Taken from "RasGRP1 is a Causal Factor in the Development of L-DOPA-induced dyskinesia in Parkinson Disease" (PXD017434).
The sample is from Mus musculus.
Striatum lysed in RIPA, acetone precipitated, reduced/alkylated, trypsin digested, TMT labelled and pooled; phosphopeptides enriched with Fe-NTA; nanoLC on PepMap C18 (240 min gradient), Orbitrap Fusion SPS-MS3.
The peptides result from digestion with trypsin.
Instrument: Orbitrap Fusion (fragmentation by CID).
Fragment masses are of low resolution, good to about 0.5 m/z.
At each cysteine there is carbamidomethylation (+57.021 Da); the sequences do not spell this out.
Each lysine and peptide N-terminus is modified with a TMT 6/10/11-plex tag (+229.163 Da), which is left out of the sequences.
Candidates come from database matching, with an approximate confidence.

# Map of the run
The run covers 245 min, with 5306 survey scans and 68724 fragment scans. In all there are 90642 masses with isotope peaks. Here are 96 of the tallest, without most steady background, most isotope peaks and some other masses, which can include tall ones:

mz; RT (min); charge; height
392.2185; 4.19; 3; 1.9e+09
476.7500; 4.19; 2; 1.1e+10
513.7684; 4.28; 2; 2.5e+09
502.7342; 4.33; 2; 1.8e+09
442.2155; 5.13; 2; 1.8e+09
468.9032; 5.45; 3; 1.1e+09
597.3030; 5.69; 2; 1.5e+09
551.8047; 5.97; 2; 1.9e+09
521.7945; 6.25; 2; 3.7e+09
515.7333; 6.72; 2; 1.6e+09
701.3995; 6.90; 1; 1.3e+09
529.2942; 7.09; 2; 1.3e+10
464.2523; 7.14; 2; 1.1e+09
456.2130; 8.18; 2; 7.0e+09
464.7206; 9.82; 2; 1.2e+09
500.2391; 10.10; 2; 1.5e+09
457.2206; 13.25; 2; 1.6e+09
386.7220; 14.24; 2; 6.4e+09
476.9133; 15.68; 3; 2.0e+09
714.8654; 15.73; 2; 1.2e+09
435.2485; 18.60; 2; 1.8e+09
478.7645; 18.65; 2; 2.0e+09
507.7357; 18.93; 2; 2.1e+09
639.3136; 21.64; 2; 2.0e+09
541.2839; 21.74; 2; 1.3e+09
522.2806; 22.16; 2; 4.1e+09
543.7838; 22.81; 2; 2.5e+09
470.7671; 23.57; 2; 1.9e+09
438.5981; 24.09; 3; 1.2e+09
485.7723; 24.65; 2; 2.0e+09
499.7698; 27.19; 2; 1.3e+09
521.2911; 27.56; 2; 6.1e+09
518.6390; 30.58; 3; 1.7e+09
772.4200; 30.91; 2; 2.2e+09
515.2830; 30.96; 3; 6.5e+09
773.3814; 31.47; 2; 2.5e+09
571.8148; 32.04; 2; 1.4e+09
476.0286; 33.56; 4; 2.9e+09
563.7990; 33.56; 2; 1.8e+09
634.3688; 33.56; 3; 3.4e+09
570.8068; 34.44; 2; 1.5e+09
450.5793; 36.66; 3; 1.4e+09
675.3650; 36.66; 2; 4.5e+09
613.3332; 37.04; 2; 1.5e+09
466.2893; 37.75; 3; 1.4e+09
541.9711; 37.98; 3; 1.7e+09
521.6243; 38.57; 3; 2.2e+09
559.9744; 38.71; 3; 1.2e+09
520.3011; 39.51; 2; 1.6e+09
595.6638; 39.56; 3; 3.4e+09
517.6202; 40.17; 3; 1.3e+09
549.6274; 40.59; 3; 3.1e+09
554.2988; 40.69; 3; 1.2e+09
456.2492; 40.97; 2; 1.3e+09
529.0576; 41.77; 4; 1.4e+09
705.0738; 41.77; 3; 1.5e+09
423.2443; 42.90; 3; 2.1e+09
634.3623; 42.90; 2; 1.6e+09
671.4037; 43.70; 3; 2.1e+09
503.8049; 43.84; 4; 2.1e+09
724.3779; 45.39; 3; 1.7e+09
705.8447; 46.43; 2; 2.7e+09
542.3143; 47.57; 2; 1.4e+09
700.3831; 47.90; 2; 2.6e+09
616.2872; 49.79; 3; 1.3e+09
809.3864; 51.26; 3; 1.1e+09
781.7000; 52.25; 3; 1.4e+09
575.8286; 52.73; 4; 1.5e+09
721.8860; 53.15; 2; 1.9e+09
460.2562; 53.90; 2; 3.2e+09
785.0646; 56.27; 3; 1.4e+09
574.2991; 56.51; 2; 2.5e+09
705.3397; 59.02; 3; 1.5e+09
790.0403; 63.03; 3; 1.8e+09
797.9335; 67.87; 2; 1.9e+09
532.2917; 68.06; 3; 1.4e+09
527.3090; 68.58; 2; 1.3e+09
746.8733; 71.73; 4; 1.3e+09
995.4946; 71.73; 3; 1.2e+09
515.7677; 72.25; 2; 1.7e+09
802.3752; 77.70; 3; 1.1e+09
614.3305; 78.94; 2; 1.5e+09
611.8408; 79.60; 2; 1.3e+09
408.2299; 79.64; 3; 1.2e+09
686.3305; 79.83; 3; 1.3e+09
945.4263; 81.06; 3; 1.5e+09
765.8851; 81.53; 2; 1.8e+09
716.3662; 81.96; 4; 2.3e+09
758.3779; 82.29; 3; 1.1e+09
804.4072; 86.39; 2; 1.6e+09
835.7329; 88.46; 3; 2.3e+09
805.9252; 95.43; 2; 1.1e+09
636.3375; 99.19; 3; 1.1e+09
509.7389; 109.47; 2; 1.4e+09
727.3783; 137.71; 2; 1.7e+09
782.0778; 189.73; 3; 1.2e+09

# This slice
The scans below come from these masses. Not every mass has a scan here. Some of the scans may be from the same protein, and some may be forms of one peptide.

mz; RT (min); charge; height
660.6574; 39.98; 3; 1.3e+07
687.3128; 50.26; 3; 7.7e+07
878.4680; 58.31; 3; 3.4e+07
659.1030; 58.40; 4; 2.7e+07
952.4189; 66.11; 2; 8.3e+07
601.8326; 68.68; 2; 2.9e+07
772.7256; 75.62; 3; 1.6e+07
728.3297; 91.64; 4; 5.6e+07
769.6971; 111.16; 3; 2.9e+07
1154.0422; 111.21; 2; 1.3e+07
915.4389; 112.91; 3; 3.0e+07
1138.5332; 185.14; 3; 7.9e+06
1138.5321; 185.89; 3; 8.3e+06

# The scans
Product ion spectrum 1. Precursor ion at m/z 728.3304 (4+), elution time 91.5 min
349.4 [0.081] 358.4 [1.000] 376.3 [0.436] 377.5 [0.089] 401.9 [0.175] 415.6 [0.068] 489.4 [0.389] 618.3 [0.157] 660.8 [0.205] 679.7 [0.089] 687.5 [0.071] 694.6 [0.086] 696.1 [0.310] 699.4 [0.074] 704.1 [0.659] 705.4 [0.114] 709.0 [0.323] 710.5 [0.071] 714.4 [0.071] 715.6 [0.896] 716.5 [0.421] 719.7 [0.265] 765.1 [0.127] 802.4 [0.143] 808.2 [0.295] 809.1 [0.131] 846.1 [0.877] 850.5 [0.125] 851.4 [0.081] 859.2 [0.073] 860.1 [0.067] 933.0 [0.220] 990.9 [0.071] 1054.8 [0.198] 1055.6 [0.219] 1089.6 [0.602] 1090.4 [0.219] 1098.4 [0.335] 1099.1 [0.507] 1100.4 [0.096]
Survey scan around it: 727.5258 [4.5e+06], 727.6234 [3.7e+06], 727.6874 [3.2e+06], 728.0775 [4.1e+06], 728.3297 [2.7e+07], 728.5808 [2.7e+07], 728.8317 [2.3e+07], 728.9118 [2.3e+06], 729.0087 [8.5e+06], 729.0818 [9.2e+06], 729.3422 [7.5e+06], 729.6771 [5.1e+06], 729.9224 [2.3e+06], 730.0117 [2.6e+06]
Top candidate: RHSWHDEDDET[Phospho]FDESPELK, more likely than not, 70%; RHS[Phospho]WHDEDDETFDESPELK, less likely, 20%; RHSWHDEDDETFDES[Phospho]PELK, less likely, 10%
Source protein: Protein piccolo (Pclo, Q9QYX7)
Fragment annotation under the best match:
349.4 [0.081](unassigned) 358.4 [1.000](unassigned) 376.3 [0.436](y1) 377.5 [0.089](unassigned) 401.9 [0.175](y5++) 415.6 [0.068](unassigned) 489.4 [0.389](y2) 618.3 [0.157](y3) 660.8 [0.205](b13+++) 679.7 [0.089](unassigned) 687.5 [0.071](unassigned) 694.6 [0.086](unassigned) 696.1 [0.310](unassigned) 699.4 [0.074](unassigned) 704.1 [0.659](parent-H3PO4++++) 705.4 [0.114](unassigned) 709.0 [0.323](unassigned) 710.5 [0.071](unassigned) 714.4 [0.071](unassigned) 715.6 [0.896](y4) 716.5 [0.421](y4 isotope) 719.7 [0.265](unassigned) 765.1 [0.127](b16+++) 802.4 [0.143](y5) 808.2 [0.295](b17+++) 809.1 [0.131](unassigned) 846.1 [0.877](b18+++) 850.5 [0.125](b11-H2O++) 851.4 [0.081](unassigned) 859.2 [0.073](unassigned) 860.1 [0.067](unassigned) 933.0 [0.220](b12++) 990.9 [0.071](unassigned) 1054.8 [0.198](b14++) 1055.6 [0.219](unassigned) 1089.6 [0.602](b15-H2O++) 1090.4 [0.219](unassigned) 1098.4 [0.335](b15++) 1099.1 [0.507](unassigned) 1100.4 [0.096](unassigned)

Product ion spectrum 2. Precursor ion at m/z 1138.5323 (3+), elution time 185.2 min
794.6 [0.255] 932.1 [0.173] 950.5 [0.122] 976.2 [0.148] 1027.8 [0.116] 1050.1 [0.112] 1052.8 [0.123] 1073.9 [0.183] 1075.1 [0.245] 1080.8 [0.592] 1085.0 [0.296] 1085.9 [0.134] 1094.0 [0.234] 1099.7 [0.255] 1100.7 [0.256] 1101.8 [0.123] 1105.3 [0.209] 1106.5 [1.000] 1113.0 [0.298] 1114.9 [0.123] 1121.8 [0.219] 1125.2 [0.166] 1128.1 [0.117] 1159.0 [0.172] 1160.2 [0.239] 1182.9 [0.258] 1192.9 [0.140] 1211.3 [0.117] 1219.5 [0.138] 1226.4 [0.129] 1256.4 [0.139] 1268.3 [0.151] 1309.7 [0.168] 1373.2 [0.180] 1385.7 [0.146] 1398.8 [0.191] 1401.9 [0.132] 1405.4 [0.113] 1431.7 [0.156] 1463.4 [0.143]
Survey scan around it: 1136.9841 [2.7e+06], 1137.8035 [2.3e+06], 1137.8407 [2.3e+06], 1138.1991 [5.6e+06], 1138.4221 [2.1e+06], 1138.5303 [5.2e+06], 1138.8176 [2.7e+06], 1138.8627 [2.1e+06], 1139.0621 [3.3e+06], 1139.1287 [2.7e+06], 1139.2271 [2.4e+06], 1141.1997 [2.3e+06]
Top candidate: KTTLYFDEEPELEMESLTDS[Phospho]PEDR picked at isotope +1, less likely, 35%; KTTLYFDEEPELEMES[Phospho]LTDSPEDR picked at isotope +1, less likely, 15%; KTTLYFDEEPELEMESLT[Phospho]DSPEDR picked at isotope +1, less likely, 5%; other, about even, 45%
Source protein: Protein piccolo (Pclo, Q9QYX7), if the peptide is right
Fragment annotation under the best match:
794.6 [0.255](unassigned) 932.1 [0.173](unassigned) 950.5 [0.122](unassigned) 976.2 [0.148](unassigned) 1027.8 [0.116](b13++) 1050.1 [0.112](unassigned) 1052.8 [0.123](unassigned) 1073.9 [0.183](unassigned) 1075.1 [0.245](unassigned) 1080.8 [0.592](unassigned) 1085.0 [0.296](unassigned) 1085.9 [0.134](unassigned) 1094.0 [0.234](unassigned) 1099.7 [0.255](unassigned) 1100.7 [0.256](unassigned) 1101.8 [0.123](unassigned) 1105.3 [0.209](unassigned) 1106.5 [1.000](unassigned) 1113.0 [0.298](unassigned) 1114.9 [0.123](unassigned) 1121.8 [0.219](unassigned) 1125.2 [0.166](unassigned) 1128.1 [0.117](unassigned) 1159.0 [0.172](unassigned) 1160.2 [0.239](unassigned) 1182.9 [0.258](unassigned) 1192.9 [0.140](unassigned) 1211.3 [0.117](unassigned) 1219.5 [0.138](unassigned) 1226.4 [0.129](unassigned) 1256.4 [0.139](y20++) 1268.3 [0.151](unassigned) 1309.7 [0.168](b7-H2O) 1373.2 [0.180](unassigned) 1385.7 [0.146](unassigned) 1398.8 [0.191](unassigned) 1401.9 [0.132](unassigned) 1405.4 [0.113](unassigned) 1431.7 [0.156](unassigned) 1463.4 [0.143](unassigned)

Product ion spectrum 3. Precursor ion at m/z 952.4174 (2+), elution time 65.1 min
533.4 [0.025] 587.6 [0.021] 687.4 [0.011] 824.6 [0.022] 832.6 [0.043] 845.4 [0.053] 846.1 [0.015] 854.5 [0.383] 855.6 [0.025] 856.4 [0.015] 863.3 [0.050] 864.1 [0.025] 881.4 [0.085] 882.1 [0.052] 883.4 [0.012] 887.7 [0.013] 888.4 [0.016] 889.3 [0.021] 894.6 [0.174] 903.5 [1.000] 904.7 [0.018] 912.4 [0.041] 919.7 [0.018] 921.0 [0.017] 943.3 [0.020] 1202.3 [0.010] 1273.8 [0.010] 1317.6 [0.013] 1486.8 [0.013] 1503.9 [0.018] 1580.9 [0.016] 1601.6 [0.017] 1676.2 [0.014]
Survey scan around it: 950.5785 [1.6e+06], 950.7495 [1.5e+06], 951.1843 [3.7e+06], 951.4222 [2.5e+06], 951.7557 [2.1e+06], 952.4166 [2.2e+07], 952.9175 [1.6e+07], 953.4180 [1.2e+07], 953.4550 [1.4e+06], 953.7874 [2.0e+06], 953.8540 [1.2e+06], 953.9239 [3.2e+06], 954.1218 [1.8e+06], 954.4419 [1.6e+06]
Top candidate: KS[Phospho]S[Phospho]TSFDDDAGR, less likely, 25%; KS[Phospho]ST[Phospho]SFDDDAGR, less likely, 20%; KSS[Phospho]T[Phospho]SFDDDAGR, less likely, 15%; KS[Phospho]STS[Phospho]FDDDAGR, less likely, 10%; other, less likely, 30%
Source protein: Protein piccolo (Pclo, Q9QYX7), if the peptide is right
Fragment annotation under the best match:
533.4 [0.025](y5) 587.6 [0.021](b1) 687.4 [0.011](unassigned) 824.6 [0.022](unassigned) 832.6 [0.043](unassigned) 845.4 [0.053](unassigned) 846.1 [0.015](unassigned) 854.5 [0.383](unassigned) 855.6 [0.025](unassigned) 856.4 [0.015](unassigned) 863.3 [0.050](unassigned) 864.1 [0.025](unassigned) 881.4 [0.085](unassigned) 882.1 [0.052](y8) 883.4 [0.012](unassigned) 887.7 [0.013](unassigned) 888.4 [0.016](unassigned) 889.3 [0.021](unassigned) 894.6 [0.174](unassigned) 903.5 [1.000](parent-H3PO4++) 904.7 [0.018](unassigned) 912.4 [0.041](unassigned) 919.7 [0.018](unassigned) 921.0 [0.017](unassigned) 943.3 [0.020](parent-H2O++) 1202.3 [0.010](unassigned) 1273.8 [0.010](unassigned) 1317.6 [0.013](unassigned) 1486.8 [0.013](unassigned) 1503.9 [0.018](unassigned) 1580.9 [0.016](unassigned) 1601.6 [0.017](b9) 1676.2 [0.014](unassigned)

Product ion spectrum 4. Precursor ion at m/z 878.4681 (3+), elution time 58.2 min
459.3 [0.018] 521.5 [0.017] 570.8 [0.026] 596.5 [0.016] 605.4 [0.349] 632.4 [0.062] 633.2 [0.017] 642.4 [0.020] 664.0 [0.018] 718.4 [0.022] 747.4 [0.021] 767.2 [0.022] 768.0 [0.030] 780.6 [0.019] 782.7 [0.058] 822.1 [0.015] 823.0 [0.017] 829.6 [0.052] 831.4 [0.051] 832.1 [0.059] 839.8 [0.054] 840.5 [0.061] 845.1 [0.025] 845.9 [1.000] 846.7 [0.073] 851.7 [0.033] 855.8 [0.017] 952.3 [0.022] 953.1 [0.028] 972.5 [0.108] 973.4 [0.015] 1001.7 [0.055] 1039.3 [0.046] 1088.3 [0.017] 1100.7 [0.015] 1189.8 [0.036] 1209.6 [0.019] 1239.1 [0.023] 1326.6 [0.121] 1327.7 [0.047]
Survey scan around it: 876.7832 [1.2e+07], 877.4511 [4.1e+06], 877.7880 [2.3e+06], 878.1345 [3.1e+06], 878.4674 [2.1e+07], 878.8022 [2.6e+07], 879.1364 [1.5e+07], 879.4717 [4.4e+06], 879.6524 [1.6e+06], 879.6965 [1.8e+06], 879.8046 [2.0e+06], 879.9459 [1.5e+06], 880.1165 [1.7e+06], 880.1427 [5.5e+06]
Top candidate: TQPQKVS[Phospho]PEQPQDQQK, almost certain, 99%
Source protein: Protein piccolo (Pclo, Q9QYX7)
Fragment annotation:
459.3 [0.018](unassigned) 521.5 [0.017](unassigned) 570.8 [0.026](b6++) 596.5 [0.016](unassigned) 605.4 [0.349](b7-H3PO4++) 632.4 [0.062](y3) 633.2 [0.017](y3 isotope) 642.4 [0.020](unassigned) 664.0 [0.018](unassigned) 718.4 [0.022](b9-H3PO4++) 747.4 [0.021](unassigned) 767.2 [0.022](unassigned) 768.0 [0.030](unassigned) 780.6 [0.019](unassigned) 782.7 [0.058](b10-H3PO4++) 822.1 [0.015](unassigned) 823.0 [0.017](unassigned) 829.6 [0.052](unassigned) 831.4 [0.051](unassigned) 832.1 [0.059](unassigned) 839.8 [0.054](unassigned) 840.5 [0.061](unassigned) 845.1 [0.025](unassigned) 845.9 [1.000](parent-H3PO4+++) 846.7 [0.073](unassigned) 851.7 [0.033](unassigned) 855.8 [0.017](unassigned) 952.3 [0.022](b13-H3PO4++) 953.1 [0.028](unassigned) 972.5 [0.108](y6) 973.4 [0.015](y6 isotope) 1001.7 [0.055](b13++) 1039.3 [0.046](unassigned) 1088.3 [0.017](unassigned) 1100.7 [0.015](unassigned) 1189.8 [0.036](unassigned) 1209.6 [0.019](unassigned) 1239.1 [0.023](unassigned) 1326.6 [0.121](y9) 1327.7 [0.047](y9 isotope)

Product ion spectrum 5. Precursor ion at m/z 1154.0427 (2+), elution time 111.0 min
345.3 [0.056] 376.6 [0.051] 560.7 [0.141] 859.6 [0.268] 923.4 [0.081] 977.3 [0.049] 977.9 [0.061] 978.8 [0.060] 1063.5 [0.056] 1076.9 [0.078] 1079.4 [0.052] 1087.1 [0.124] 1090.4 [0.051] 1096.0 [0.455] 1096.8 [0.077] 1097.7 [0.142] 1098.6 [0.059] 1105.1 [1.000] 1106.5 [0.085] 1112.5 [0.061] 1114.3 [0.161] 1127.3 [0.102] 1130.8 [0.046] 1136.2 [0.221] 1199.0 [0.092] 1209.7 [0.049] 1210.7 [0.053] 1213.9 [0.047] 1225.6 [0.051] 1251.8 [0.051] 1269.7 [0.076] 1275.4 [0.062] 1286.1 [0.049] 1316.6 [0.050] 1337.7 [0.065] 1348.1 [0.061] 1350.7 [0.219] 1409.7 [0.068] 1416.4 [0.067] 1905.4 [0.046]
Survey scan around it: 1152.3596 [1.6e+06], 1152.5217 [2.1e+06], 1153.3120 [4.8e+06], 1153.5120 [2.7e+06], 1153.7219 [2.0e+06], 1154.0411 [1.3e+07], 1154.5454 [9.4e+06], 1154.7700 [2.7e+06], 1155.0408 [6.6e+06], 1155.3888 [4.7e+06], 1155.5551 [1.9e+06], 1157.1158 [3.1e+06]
Top candidate: DSFSQESSPSS[Phospho]PSDLAK, more likely than not, 75%; DSFSQESSPS[Phospho]SPSDLAK, less likely, 10%; other, less likely, 15%
Source protein: Protein piccolo (Pclo, Q9QYX7)
Fragment annotation under the best match:
345.3 [0.056](b1) 376.6 [0.051](y1) 560.7 [0.141](y3) 859.6 [0.268](y6) 923.4 [0.081](b6) 977.3 [0.049](unassigned) 977.9 [0.061](unassigned) 978.8 [0.060](unassigned) 1063.5 [0.056](unassigned) 1076.9 [0.078](unassigned) 1079.4 [0.052](unassigned) 1087.1 [0.124](unassigned) 1090.4 [0.051](unassigned) 1096.0 [0.455](unassigned) 1096.8 [0.077](unassigned) 1097.7 [0.142](b8) 1098.6 [0.059](b8 isotope) 1105.1 [1.000](parent-H3PO4++) 1106.5 [0.085](unassigned) 1112.5 [0.061](y9-H3PO4) 1114.3 [0.161](unassigned) 1127.3 [0.102](unassigned) 1130.8 [0.046](unassigned) 1136.2 [0.221](unassigned) 1199.0 [0.092](unassigned) 1209.7 [0.049](unassigned) 1210.7 [0.053](y9) 1213.9 [0.047](unassigned) 1225.6 [0.051](unassigned) 1251.8 [0.051](unassigned) 1269.7 [0.076](unassigned) 1275.4 [0.062](unassigned) 1286.1 [0.049](unassigned) 1316.6 [0.050](unassigned) 1337.7 [0.065](unassigned) 1348.1 [0.061](unassigned) 1350.7 [0.219](b11-H3PO4) 1409.7 [0.068](unassigned) 1416.4 [0.067](unassigned) 1905.4 [0.046](unassigned)

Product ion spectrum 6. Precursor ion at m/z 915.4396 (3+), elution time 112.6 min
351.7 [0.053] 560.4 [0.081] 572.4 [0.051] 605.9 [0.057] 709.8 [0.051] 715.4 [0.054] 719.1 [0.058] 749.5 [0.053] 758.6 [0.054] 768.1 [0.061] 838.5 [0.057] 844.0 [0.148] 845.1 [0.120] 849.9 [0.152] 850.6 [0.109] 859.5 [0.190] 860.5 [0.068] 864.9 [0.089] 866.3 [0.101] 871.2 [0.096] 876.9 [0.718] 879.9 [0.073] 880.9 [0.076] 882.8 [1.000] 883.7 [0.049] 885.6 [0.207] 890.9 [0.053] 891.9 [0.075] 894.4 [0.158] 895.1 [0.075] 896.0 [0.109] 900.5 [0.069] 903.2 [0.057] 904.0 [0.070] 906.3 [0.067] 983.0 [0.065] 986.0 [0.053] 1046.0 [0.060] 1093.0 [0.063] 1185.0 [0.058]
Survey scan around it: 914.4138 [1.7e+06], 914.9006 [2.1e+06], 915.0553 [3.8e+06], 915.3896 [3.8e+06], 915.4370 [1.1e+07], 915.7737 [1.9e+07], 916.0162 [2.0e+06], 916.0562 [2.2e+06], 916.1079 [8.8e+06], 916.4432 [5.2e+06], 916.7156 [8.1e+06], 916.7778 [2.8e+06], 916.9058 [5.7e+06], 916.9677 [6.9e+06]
Top candidate: KDSFSQESS[Phospho]PSS[Phospho]PSDLAK, about even, 45%; KDSFSQES[Phospho]SPSS[Phospho]PSDLAK, less likely, 10%; KDS[Phospho]FSQESSPSS[Phospho]PSDLAK, less likely, 10%; KDSFSQESS[Phospho]PS[Phospho]SPSDLAK, less likely, 10%; other, less likely, 25%
Source protein: Protein piccolo (Pclo, Q9QYX7), if the peptide is right
Fragment annotation under the best match:
351.7 [0.053](unassigned) 560.4 [0.081](y3) 572.4 [0.051](unassigned) 605.9 [0.057](y9++) 709.8 [0.051](unassigned) 715.4 [0.054](unassigned) 719.1 [0.058](b9-H3PO4++) 749.5 [0.053](unassigned) 758.6 [0.054](unassigned) 768.1 [0.061](unassigned) 838.5 [0.057](unassigned) 844.0 [0.148](unassigned) 845.1 [0.120](unassigned) 849.9 [0.152](unassigned) 850.6 [0.109](unassigned) 859.5 [0.190](y6) 860.5 [0.068](y6 isotope) 864.9 [0.089](unassigned) 866.3 [0.101](unassigned) 871.2 [0.096](unassigned) 876.9 [0.718](unassigned) 879.9 [0.073](unassigned) 880.9 [0.076](unassigned) 882.8 [1.000](parent-H3PO4+++) 883.7 [0.049](unassigned) 885.6 [0.207](unassigned) 890.9 [0.053](unassigned) 891.9 [0.075](unassigned) 894.4 [0.158](b12-H3PO4++) 895.1 [0.075](unassigned) 896.0 [0.109](y14-H2O++) 900.5 [0.069](unassigned) 903.2 [0.057](unassigned) 904.0 [0.070](unassigned) 906.3 [0.067](unassigned) 983.0 [0.065](b13-H2O++) 986.0 [0.053](unassigned) 1046.0 [0.060](unassigned) 1093.0 [0.063](b15++) 1185.0 [0.058](b17++)

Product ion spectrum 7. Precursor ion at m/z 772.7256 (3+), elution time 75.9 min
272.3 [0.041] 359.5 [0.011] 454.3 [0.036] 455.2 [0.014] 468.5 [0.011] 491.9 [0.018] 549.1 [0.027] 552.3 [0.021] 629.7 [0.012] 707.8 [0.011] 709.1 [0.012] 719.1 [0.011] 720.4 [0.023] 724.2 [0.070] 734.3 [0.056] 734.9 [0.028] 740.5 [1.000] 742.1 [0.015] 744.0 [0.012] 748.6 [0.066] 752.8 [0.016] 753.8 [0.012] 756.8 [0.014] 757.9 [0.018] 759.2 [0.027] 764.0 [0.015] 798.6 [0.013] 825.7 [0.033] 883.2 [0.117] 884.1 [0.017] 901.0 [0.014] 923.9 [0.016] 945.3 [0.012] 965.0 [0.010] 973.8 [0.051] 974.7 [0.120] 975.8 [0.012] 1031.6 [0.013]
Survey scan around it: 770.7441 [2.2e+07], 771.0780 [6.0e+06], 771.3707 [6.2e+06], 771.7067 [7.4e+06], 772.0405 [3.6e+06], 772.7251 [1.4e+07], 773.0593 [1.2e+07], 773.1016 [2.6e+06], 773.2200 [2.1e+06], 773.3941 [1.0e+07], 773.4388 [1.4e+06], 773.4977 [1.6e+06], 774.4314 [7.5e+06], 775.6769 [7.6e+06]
Top candidate: EHKENPELVDDLS[Phospho]PR, highly likely, 90%
Source protein: Protein piccolo (Pclo, Q9QYX7)
Fragment annotation:
272.3 [0.041](y2) 359.5 [0.011](unassigned) 454.3 [0.036](y4-H3PO4) 455.2 [0.014](y4-H3PO4 isotope) 468.5 [0.011](unassigned) 491.9 [0.018](unassigned) 549.1 [0.027](b5++) 552.3 [0.021](y4) 629.7 [0.012](unassigned) 707.8 [0.011](unassigned) 709.1 [0.012](unassigned) 719.1 [0.011](unassigned) 720.4 [0.023](unassigned) 724.2 [0.070](unassigned) 734.3 [0.056](unassigned) 734.9 [0.028](unassigned) 740.5 [1.000](parent-H3PO4+++) 742.1 [0.015](unassigned) 744.0 [0.012](unassigned) 748.6 [0.066](unassigned) 752.8 [0.016](unassigned) 753.8 [0.012](unassigned) 756.8 [0.014](unassigned) 757.9 [0.018](unassigned) 759.2 [0.027](unassigned) 764.0 [0.015](unassigned) 798.6 [0.013](unassigned) 825.7 [0.033](unassigned) 883.2 [0.117](b11++) 884.1 [0.017](unassigned) 901.0 [0.014](unassigned) 923.9 [0.016](unassigned) 945.3 [0.012](unassigned) 965.0 [0.010](unassigned) 973.8 [0.051](b13-H3PO4++) 974.7 [0.120](unassigned) 975.8 [0.012](unassigned) 1031.6 [0.013](unassigned)

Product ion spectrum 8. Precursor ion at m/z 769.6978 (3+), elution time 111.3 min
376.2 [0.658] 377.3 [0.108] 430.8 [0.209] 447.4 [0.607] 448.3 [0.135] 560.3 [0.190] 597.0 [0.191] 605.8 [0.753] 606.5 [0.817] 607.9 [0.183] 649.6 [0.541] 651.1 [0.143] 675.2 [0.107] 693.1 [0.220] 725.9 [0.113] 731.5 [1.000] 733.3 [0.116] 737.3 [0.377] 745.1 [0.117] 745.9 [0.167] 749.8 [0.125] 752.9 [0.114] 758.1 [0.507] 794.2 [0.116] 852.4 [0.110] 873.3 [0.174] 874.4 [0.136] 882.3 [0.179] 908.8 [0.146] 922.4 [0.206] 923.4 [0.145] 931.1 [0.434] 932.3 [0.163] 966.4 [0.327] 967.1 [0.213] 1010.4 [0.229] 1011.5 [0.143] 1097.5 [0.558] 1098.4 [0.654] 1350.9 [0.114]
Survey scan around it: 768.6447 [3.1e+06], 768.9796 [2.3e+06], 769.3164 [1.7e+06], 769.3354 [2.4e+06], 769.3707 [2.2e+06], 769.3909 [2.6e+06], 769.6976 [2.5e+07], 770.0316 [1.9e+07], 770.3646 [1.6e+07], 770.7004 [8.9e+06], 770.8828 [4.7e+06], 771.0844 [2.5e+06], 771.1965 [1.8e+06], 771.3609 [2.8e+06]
Top candidate: DSFSQESSPSSPS[Phospho]DLAK, about even, 45%; DSFSQESSPSS[Phospho]PSDLAK, about even, 45%; DSFSQESSPS[Phospho]SPSDLAK, less likely, 5%
Source protein: Protein piccolo (Pclo, Q9QYX7)
Fragment annotation under the best match:
376.2 [0.658](y1) 377.3 [0.108](y1 isotope) 430.8 [0.209](unassigned) 447.4 [0.607](y2) 448.3 [0.135](y2 isotope) 560.3 [0.190](y3) 597.0 [0.191](unassigned) 605.8 [0.753](y9++) 606.5 [0.817](unassigned) 607.9 [0.183](unassigned) 649.6 [0.541](y10++) 651.1 [0.143](unassigned) 675.2 [0.107](unassigned) 693.1 [0.220](y11++) 725.9 [0.113](unassigned) 731.5 [1.000](unassigned) 733.3 [0.116](b12++) 737.3 [0.377](parent-H3PO4+++) 745.1 [0.117](unassigned) 745.9 [0.167](unassigned) 749.8 [0.125](unassigned) 752.9 [0.114](unassigned) 758.1 [0.507](unassigned) 794.2 [0.116](b5) 852.4 [0.110](unassigned) 873.3 [0.174](unassigned) 874.4 [0.136](unassigned) 882.3 [0.179](unassigned) 908.8 [0.146](unassigned) 922.4 [0.206](unassigned) 923.4 [0.145](unassigned) 931.1 [0.434](b15++) 932.3 [0.163](unassigned) 966.4 [0.327](b16++) 967.1 [0.213](unassigned) 1010.4 [0.229](b7) 1011.5 [0.143](b7 isotope) 1097.5 [0.558](b8) 1098.4 [0.654](unassigned) 1350.9 [0.114](unassigned)

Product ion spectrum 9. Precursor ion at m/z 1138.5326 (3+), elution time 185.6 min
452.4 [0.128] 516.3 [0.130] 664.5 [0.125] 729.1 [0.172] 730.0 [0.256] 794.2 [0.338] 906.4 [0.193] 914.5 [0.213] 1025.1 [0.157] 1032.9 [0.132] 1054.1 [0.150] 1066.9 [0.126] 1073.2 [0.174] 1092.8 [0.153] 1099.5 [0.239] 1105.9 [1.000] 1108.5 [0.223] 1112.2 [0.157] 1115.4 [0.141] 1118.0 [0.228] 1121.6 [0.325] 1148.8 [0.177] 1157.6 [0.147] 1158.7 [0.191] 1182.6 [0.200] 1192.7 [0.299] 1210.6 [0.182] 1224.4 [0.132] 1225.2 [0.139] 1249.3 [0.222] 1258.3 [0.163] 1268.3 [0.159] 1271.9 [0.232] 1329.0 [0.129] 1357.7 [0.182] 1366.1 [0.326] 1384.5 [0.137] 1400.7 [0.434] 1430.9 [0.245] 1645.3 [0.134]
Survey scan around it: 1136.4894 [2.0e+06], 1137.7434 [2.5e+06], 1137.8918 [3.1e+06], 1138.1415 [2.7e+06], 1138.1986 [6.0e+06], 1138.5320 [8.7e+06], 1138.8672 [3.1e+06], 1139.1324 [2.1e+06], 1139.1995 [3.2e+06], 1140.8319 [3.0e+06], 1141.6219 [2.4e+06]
Top candidate: KTTLYFDEEPELEMESLTDS[Phospho]PEDR picked at isotope +1, more likely than not, 65%; KTTLYFDEEPELEMESLT[Phospho]DSPEDR picked at isotope +1, less likely, 5%; other, less likely, 30%
Source protein: Protein piccolo (Pclo, Q9QYX7), if the peptide is right
Fragment annotation under the best match:
452.4 [0.128](unassigned) 516.3 [0.130](y4) 664.5 [0.125](b7++) 729.1 [0.172](b8++) 730.0 [0.256](unassigned) 794.2 [0.338](unassigned) 906.4 [0.193](b11++ or y15-NH3++) 914.5 [0.213](y15++ or y8-H3PO4) 1025.1 [0.157](unassigned) 1032.9 [0.132](unassigned) 1054.1 [0.150](unassigned) 1066.9 [0.126](unassigned) 1073.2 [0.174](unassigned) 1092.8 [0.153](unassigned) 1099.5 [0.239](y9) 1105.9 [1.000](parent-H3PO4+++) 1108.5 [0.223](unassigned) 1112.2 [0.157](unassigned) 1115.4 [0.141](unassigned) 1118.0 [0.228](unassigned) 1121.6 [0.325](unassigned) 1148.8 [0.177](b15-H2O++) 1157.6 [0.147](b15++) 1158.7 [0.191](unassigned) 1182.6 [0.200](unassigned) 1192.7 [0.299](unassigned) 1210.6 [0.182](unassigned) 1224.4 [0.132](unassigned) 1225.2 [0.139](unassigned) 1249.3 [0.222](unassigned) 1258.3 [0.163](unassigned) 1268.3 [0.159](unassigned) 1271.9 [0.232](unassigned) 1329.0 [0.129](unassigned) 1357.7 [0.182](unassigned) 1366.1 [0.326](b19++) 1384.5 [0.137](unassigned) 1400.7 [0.434](b20-H3PO4++) 1430.9 [0.245](unassigned) 1645.3 [0.134](unassigned)

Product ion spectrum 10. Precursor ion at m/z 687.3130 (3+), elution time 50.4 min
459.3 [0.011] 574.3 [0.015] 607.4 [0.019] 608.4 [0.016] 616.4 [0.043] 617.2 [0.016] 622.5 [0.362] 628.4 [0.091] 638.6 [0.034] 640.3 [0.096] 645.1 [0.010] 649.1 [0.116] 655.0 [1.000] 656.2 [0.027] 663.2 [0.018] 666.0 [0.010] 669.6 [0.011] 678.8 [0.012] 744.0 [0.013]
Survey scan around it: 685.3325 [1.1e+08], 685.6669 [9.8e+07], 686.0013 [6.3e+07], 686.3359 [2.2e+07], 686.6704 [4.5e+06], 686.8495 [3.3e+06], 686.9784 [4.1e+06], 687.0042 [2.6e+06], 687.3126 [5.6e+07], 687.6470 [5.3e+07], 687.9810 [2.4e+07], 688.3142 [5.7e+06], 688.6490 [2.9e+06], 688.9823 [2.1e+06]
Top candidate: KSS[Phospho]TS[Phospho]FDDDAGRR, less likely, 20%; KS[Phospho]STS[Phospho]FDDDAGRR, less likely, 20%; KS[Phospho]S[Phospho]TSFDDDAGRR, less likely, 20%; KSS[Phospho]T[Phospho]SFDDDAGRR, less likely, 10%; other, less likely, 30%
Source protein: Protein piccolo (Pclo, Q9QYX7), if the peptide is right
Fragment annotation under the best match:
459.3 [0.011](unassigned) 574.3 [0.015](unassigned) 607.4 [0.019](unassigned) 608.4 [0.016](unassigned) 616.4 [0.043](unassigned) 617.2 [0.016](unassigned) 622.5 [0.362](unassigned) 628.4 [0.091](unassigned) 638.6 [0.034](unassigned) 640.3 [0.096](unassigned) 645.1 [0.010](unassigned) 649.1 [0.116](unassigned) 655.0 [1.000](parent-H3PO4+++) 656.2 [0.027](unassigned) 663.2 [0.018](unassigned) 666.0 [0.010](unassigned) 669.6 [0.011](unassigned) 678.8 [0.012](unassigned) 744.0 [0.013](unassigned)

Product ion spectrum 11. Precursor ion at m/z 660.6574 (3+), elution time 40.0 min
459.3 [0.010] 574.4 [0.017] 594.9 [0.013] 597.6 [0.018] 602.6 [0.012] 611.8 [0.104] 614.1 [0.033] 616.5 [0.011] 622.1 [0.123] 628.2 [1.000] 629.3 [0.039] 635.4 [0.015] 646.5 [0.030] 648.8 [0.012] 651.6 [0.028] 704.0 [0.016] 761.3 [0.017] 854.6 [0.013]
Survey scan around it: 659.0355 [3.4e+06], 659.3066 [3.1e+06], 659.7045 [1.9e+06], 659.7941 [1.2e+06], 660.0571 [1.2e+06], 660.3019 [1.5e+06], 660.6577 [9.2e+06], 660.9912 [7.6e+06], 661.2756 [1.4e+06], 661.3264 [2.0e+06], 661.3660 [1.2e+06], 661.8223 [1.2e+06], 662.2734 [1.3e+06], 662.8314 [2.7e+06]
Top candidate: KS[Phospho]STSFDDDAGRR, about even, 45%; KSS[Phospho]TSFDDDAGRR, less likely, 25%; KSSTS[Phospho]FDDDAGRR, less likely, 15%; KSST[Phospho]SFDDDAGRR, less likely, 5%
Source protein: Protein piccolo (Pclo, Q9QYX7)
Fragment annotation under the best match:
459.3 [0.010](unassigned) 574.4 [0.017](unassigned) 594.9 [0.013](unassigned) 597.6 [0.018](unassigned) 602.6 [0.012](unassigned) 611.8 [0.104](unassigned) 614.1 [0.033](y11++) 616.5 [0.011](unassigned) 622.1 [0.123](unassigned) 628.2 [1.000](parent-H3PO4+++) 629.3 [0.039](unassigned) 635.4 [0.015](unassigned) 646.5 [0.030](b7++) 648.8 [0.012](unassigned) 651.6 [0.028](unassigned) 704.0 [0.016](unassigned) 761.3 [0.017](unassigned) 854.6 [0.013](unassigned)

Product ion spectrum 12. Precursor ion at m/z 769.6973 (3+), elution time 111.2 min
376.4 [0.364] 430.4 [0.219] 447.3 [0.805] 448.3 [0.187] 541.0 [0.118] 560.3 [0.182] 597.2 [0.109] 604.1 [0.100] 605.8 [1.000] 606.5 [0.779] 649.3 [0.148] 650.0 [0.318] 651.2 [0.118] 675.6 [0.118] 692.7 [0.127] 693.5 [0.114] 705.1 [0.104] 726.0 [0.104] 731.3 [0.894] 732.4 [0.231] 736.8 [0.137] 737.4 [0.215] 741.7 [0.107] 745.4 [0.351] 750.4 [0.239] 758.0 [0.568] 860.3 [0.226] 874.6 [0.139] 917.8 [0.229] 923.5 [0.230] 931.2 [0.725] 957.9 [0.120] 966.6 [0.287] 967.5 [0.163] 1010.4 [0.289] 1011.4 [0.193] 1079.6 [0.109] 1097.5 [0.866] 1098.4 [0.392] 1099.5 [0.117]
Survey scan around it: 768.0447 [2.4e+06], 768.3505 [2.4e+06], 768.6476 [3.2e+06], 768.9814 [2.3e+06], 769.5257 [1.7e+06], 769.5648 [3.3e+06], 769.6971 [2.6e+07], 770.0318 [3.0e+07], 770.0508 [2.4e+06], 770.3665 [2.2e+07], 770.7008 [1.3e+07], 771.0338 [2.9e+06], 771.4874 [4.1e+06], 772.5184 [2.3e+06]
Top candidate: DSFSQESSPSS[Phospho]PSDLAK, more likely than not, 75%; DSFSQESSPS[Phospho]SPSDLAK, less likely, 15%; DSFSQESSPSSPS[Phospho]DLAK, less likely, 5%
Source protein: Protein piccolo (Pclo, Q9QYX7)
Fragment annotation under the best match:
376.4 [0.364](y1) 430.4 [0.219](unassigned) 447.3 [0.805](y2) 448.3 [0.187](y2 isotope) 541.0 [0.118](unassigned) 560.3 [0.182](y3) 597.2 [0.109](unassigned) 604.1 [0.100](unassigned) 605.8 [1.000](y9++) 606.5 [0.779](unassigned) 649.3 [0.148](y10++) 650.0 [0.318](unassigned) 651.2 [0.118](unassigned) 675.6 [0.118](unassigned) 692.7 [0.127](y11++) 693.5 [0.114](unassigned) 705.1 [0.104](unassigned) 726.0 [0.104](unassigned) 731.3 [0.894](unassigned) 732.4 [0.231](unassigned) 736.8 [0.137](unassigned) 737.4 [0.215](parent-H3PO4+++) 741.7 [0.107](unassigned) 745.4 [0.351](y5-NH3) 750.4 [0.239](unassigned) 758.0 [0.568](unassigned) 860.3 [0.226](unassigned) 874.6 [0.139](b14++) 917.8 [0.229](unassigned) 923.5 [0.230](b6) 931.2 [0.725](b15++) 957.9 [0.120](unassigned) 966.6 [0.287](b16++) 967.5 [0.163](unassigned) 1010.4 [0.289](b7) 1011.4 [0.193](b7 isotope) 1079.6 [0.109](unassigned) 1097.5 [0.866](b8) 1098.4 [0.392](b8 isotope) 1099.5 [0.117](unassigned)

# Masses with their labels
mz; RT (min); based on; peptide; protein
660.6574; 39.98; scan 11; KS[Phospho]STSFDDDAGRR (site uncertain); Pclo
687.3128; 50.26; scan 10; KSS[Phospho]TS[Phospho]FDDDAGRR (only a guess); Pclo, if the peptide is right
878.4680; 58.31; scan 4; TQPQKVS[Phospho]PEQPQDQQK; Pclo
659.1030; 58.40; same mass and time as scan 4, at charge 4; TQPQKVS[Phospho]PEQPQDQQK; Pclo
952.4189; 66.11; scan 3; KS[Phospho]S[Phospho]TSFDDDAGR (only a guess); Pclo, if the peptide is right
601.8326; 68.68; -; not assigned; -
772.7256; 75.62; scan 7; EHKENPELVDDLS[Phospho]PR; Pclo
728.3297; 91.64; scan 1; RHSWHDEDDET[Phospho]FDESPELK (site uncertain); Pclo
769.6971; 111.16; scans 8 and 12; DSFSQESSPSS[Phospho]PSDLAK (site uncertain); Pclo
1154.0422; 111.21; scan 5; DSFSQESSPSS[Phospho]PSDLAK (site uncertain); Pclo
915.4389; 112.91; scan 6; KDSFSQESS[Phospho]PSS[Phospho]PSDLAK (only a guess); Pclo, if the peptide is right
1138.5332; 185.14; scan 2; KTTLYFDEEPELEMESLTDS[Phospho]PEDR picked at isotope +1 (only a guess); Pclo, if the peptide is right
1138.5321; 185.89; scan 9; KTTLYFDEEPELEMESLTDS[Phospho]PEDR picked at isotope +1 (uncertain); Pclo, if the peptide is right

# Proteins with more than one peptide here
- Scans 1, 4, 5, 7, 8, 11 and 12: 5 peptides of Protein piccolo (Pclo, Q9QYX7). These scans cover residues 1331-1347, 1372-1387, 1427-1441 and 1549-1579 of its 5068 residues. Scans 2, 3, 6, 9 and 10 may belong here too.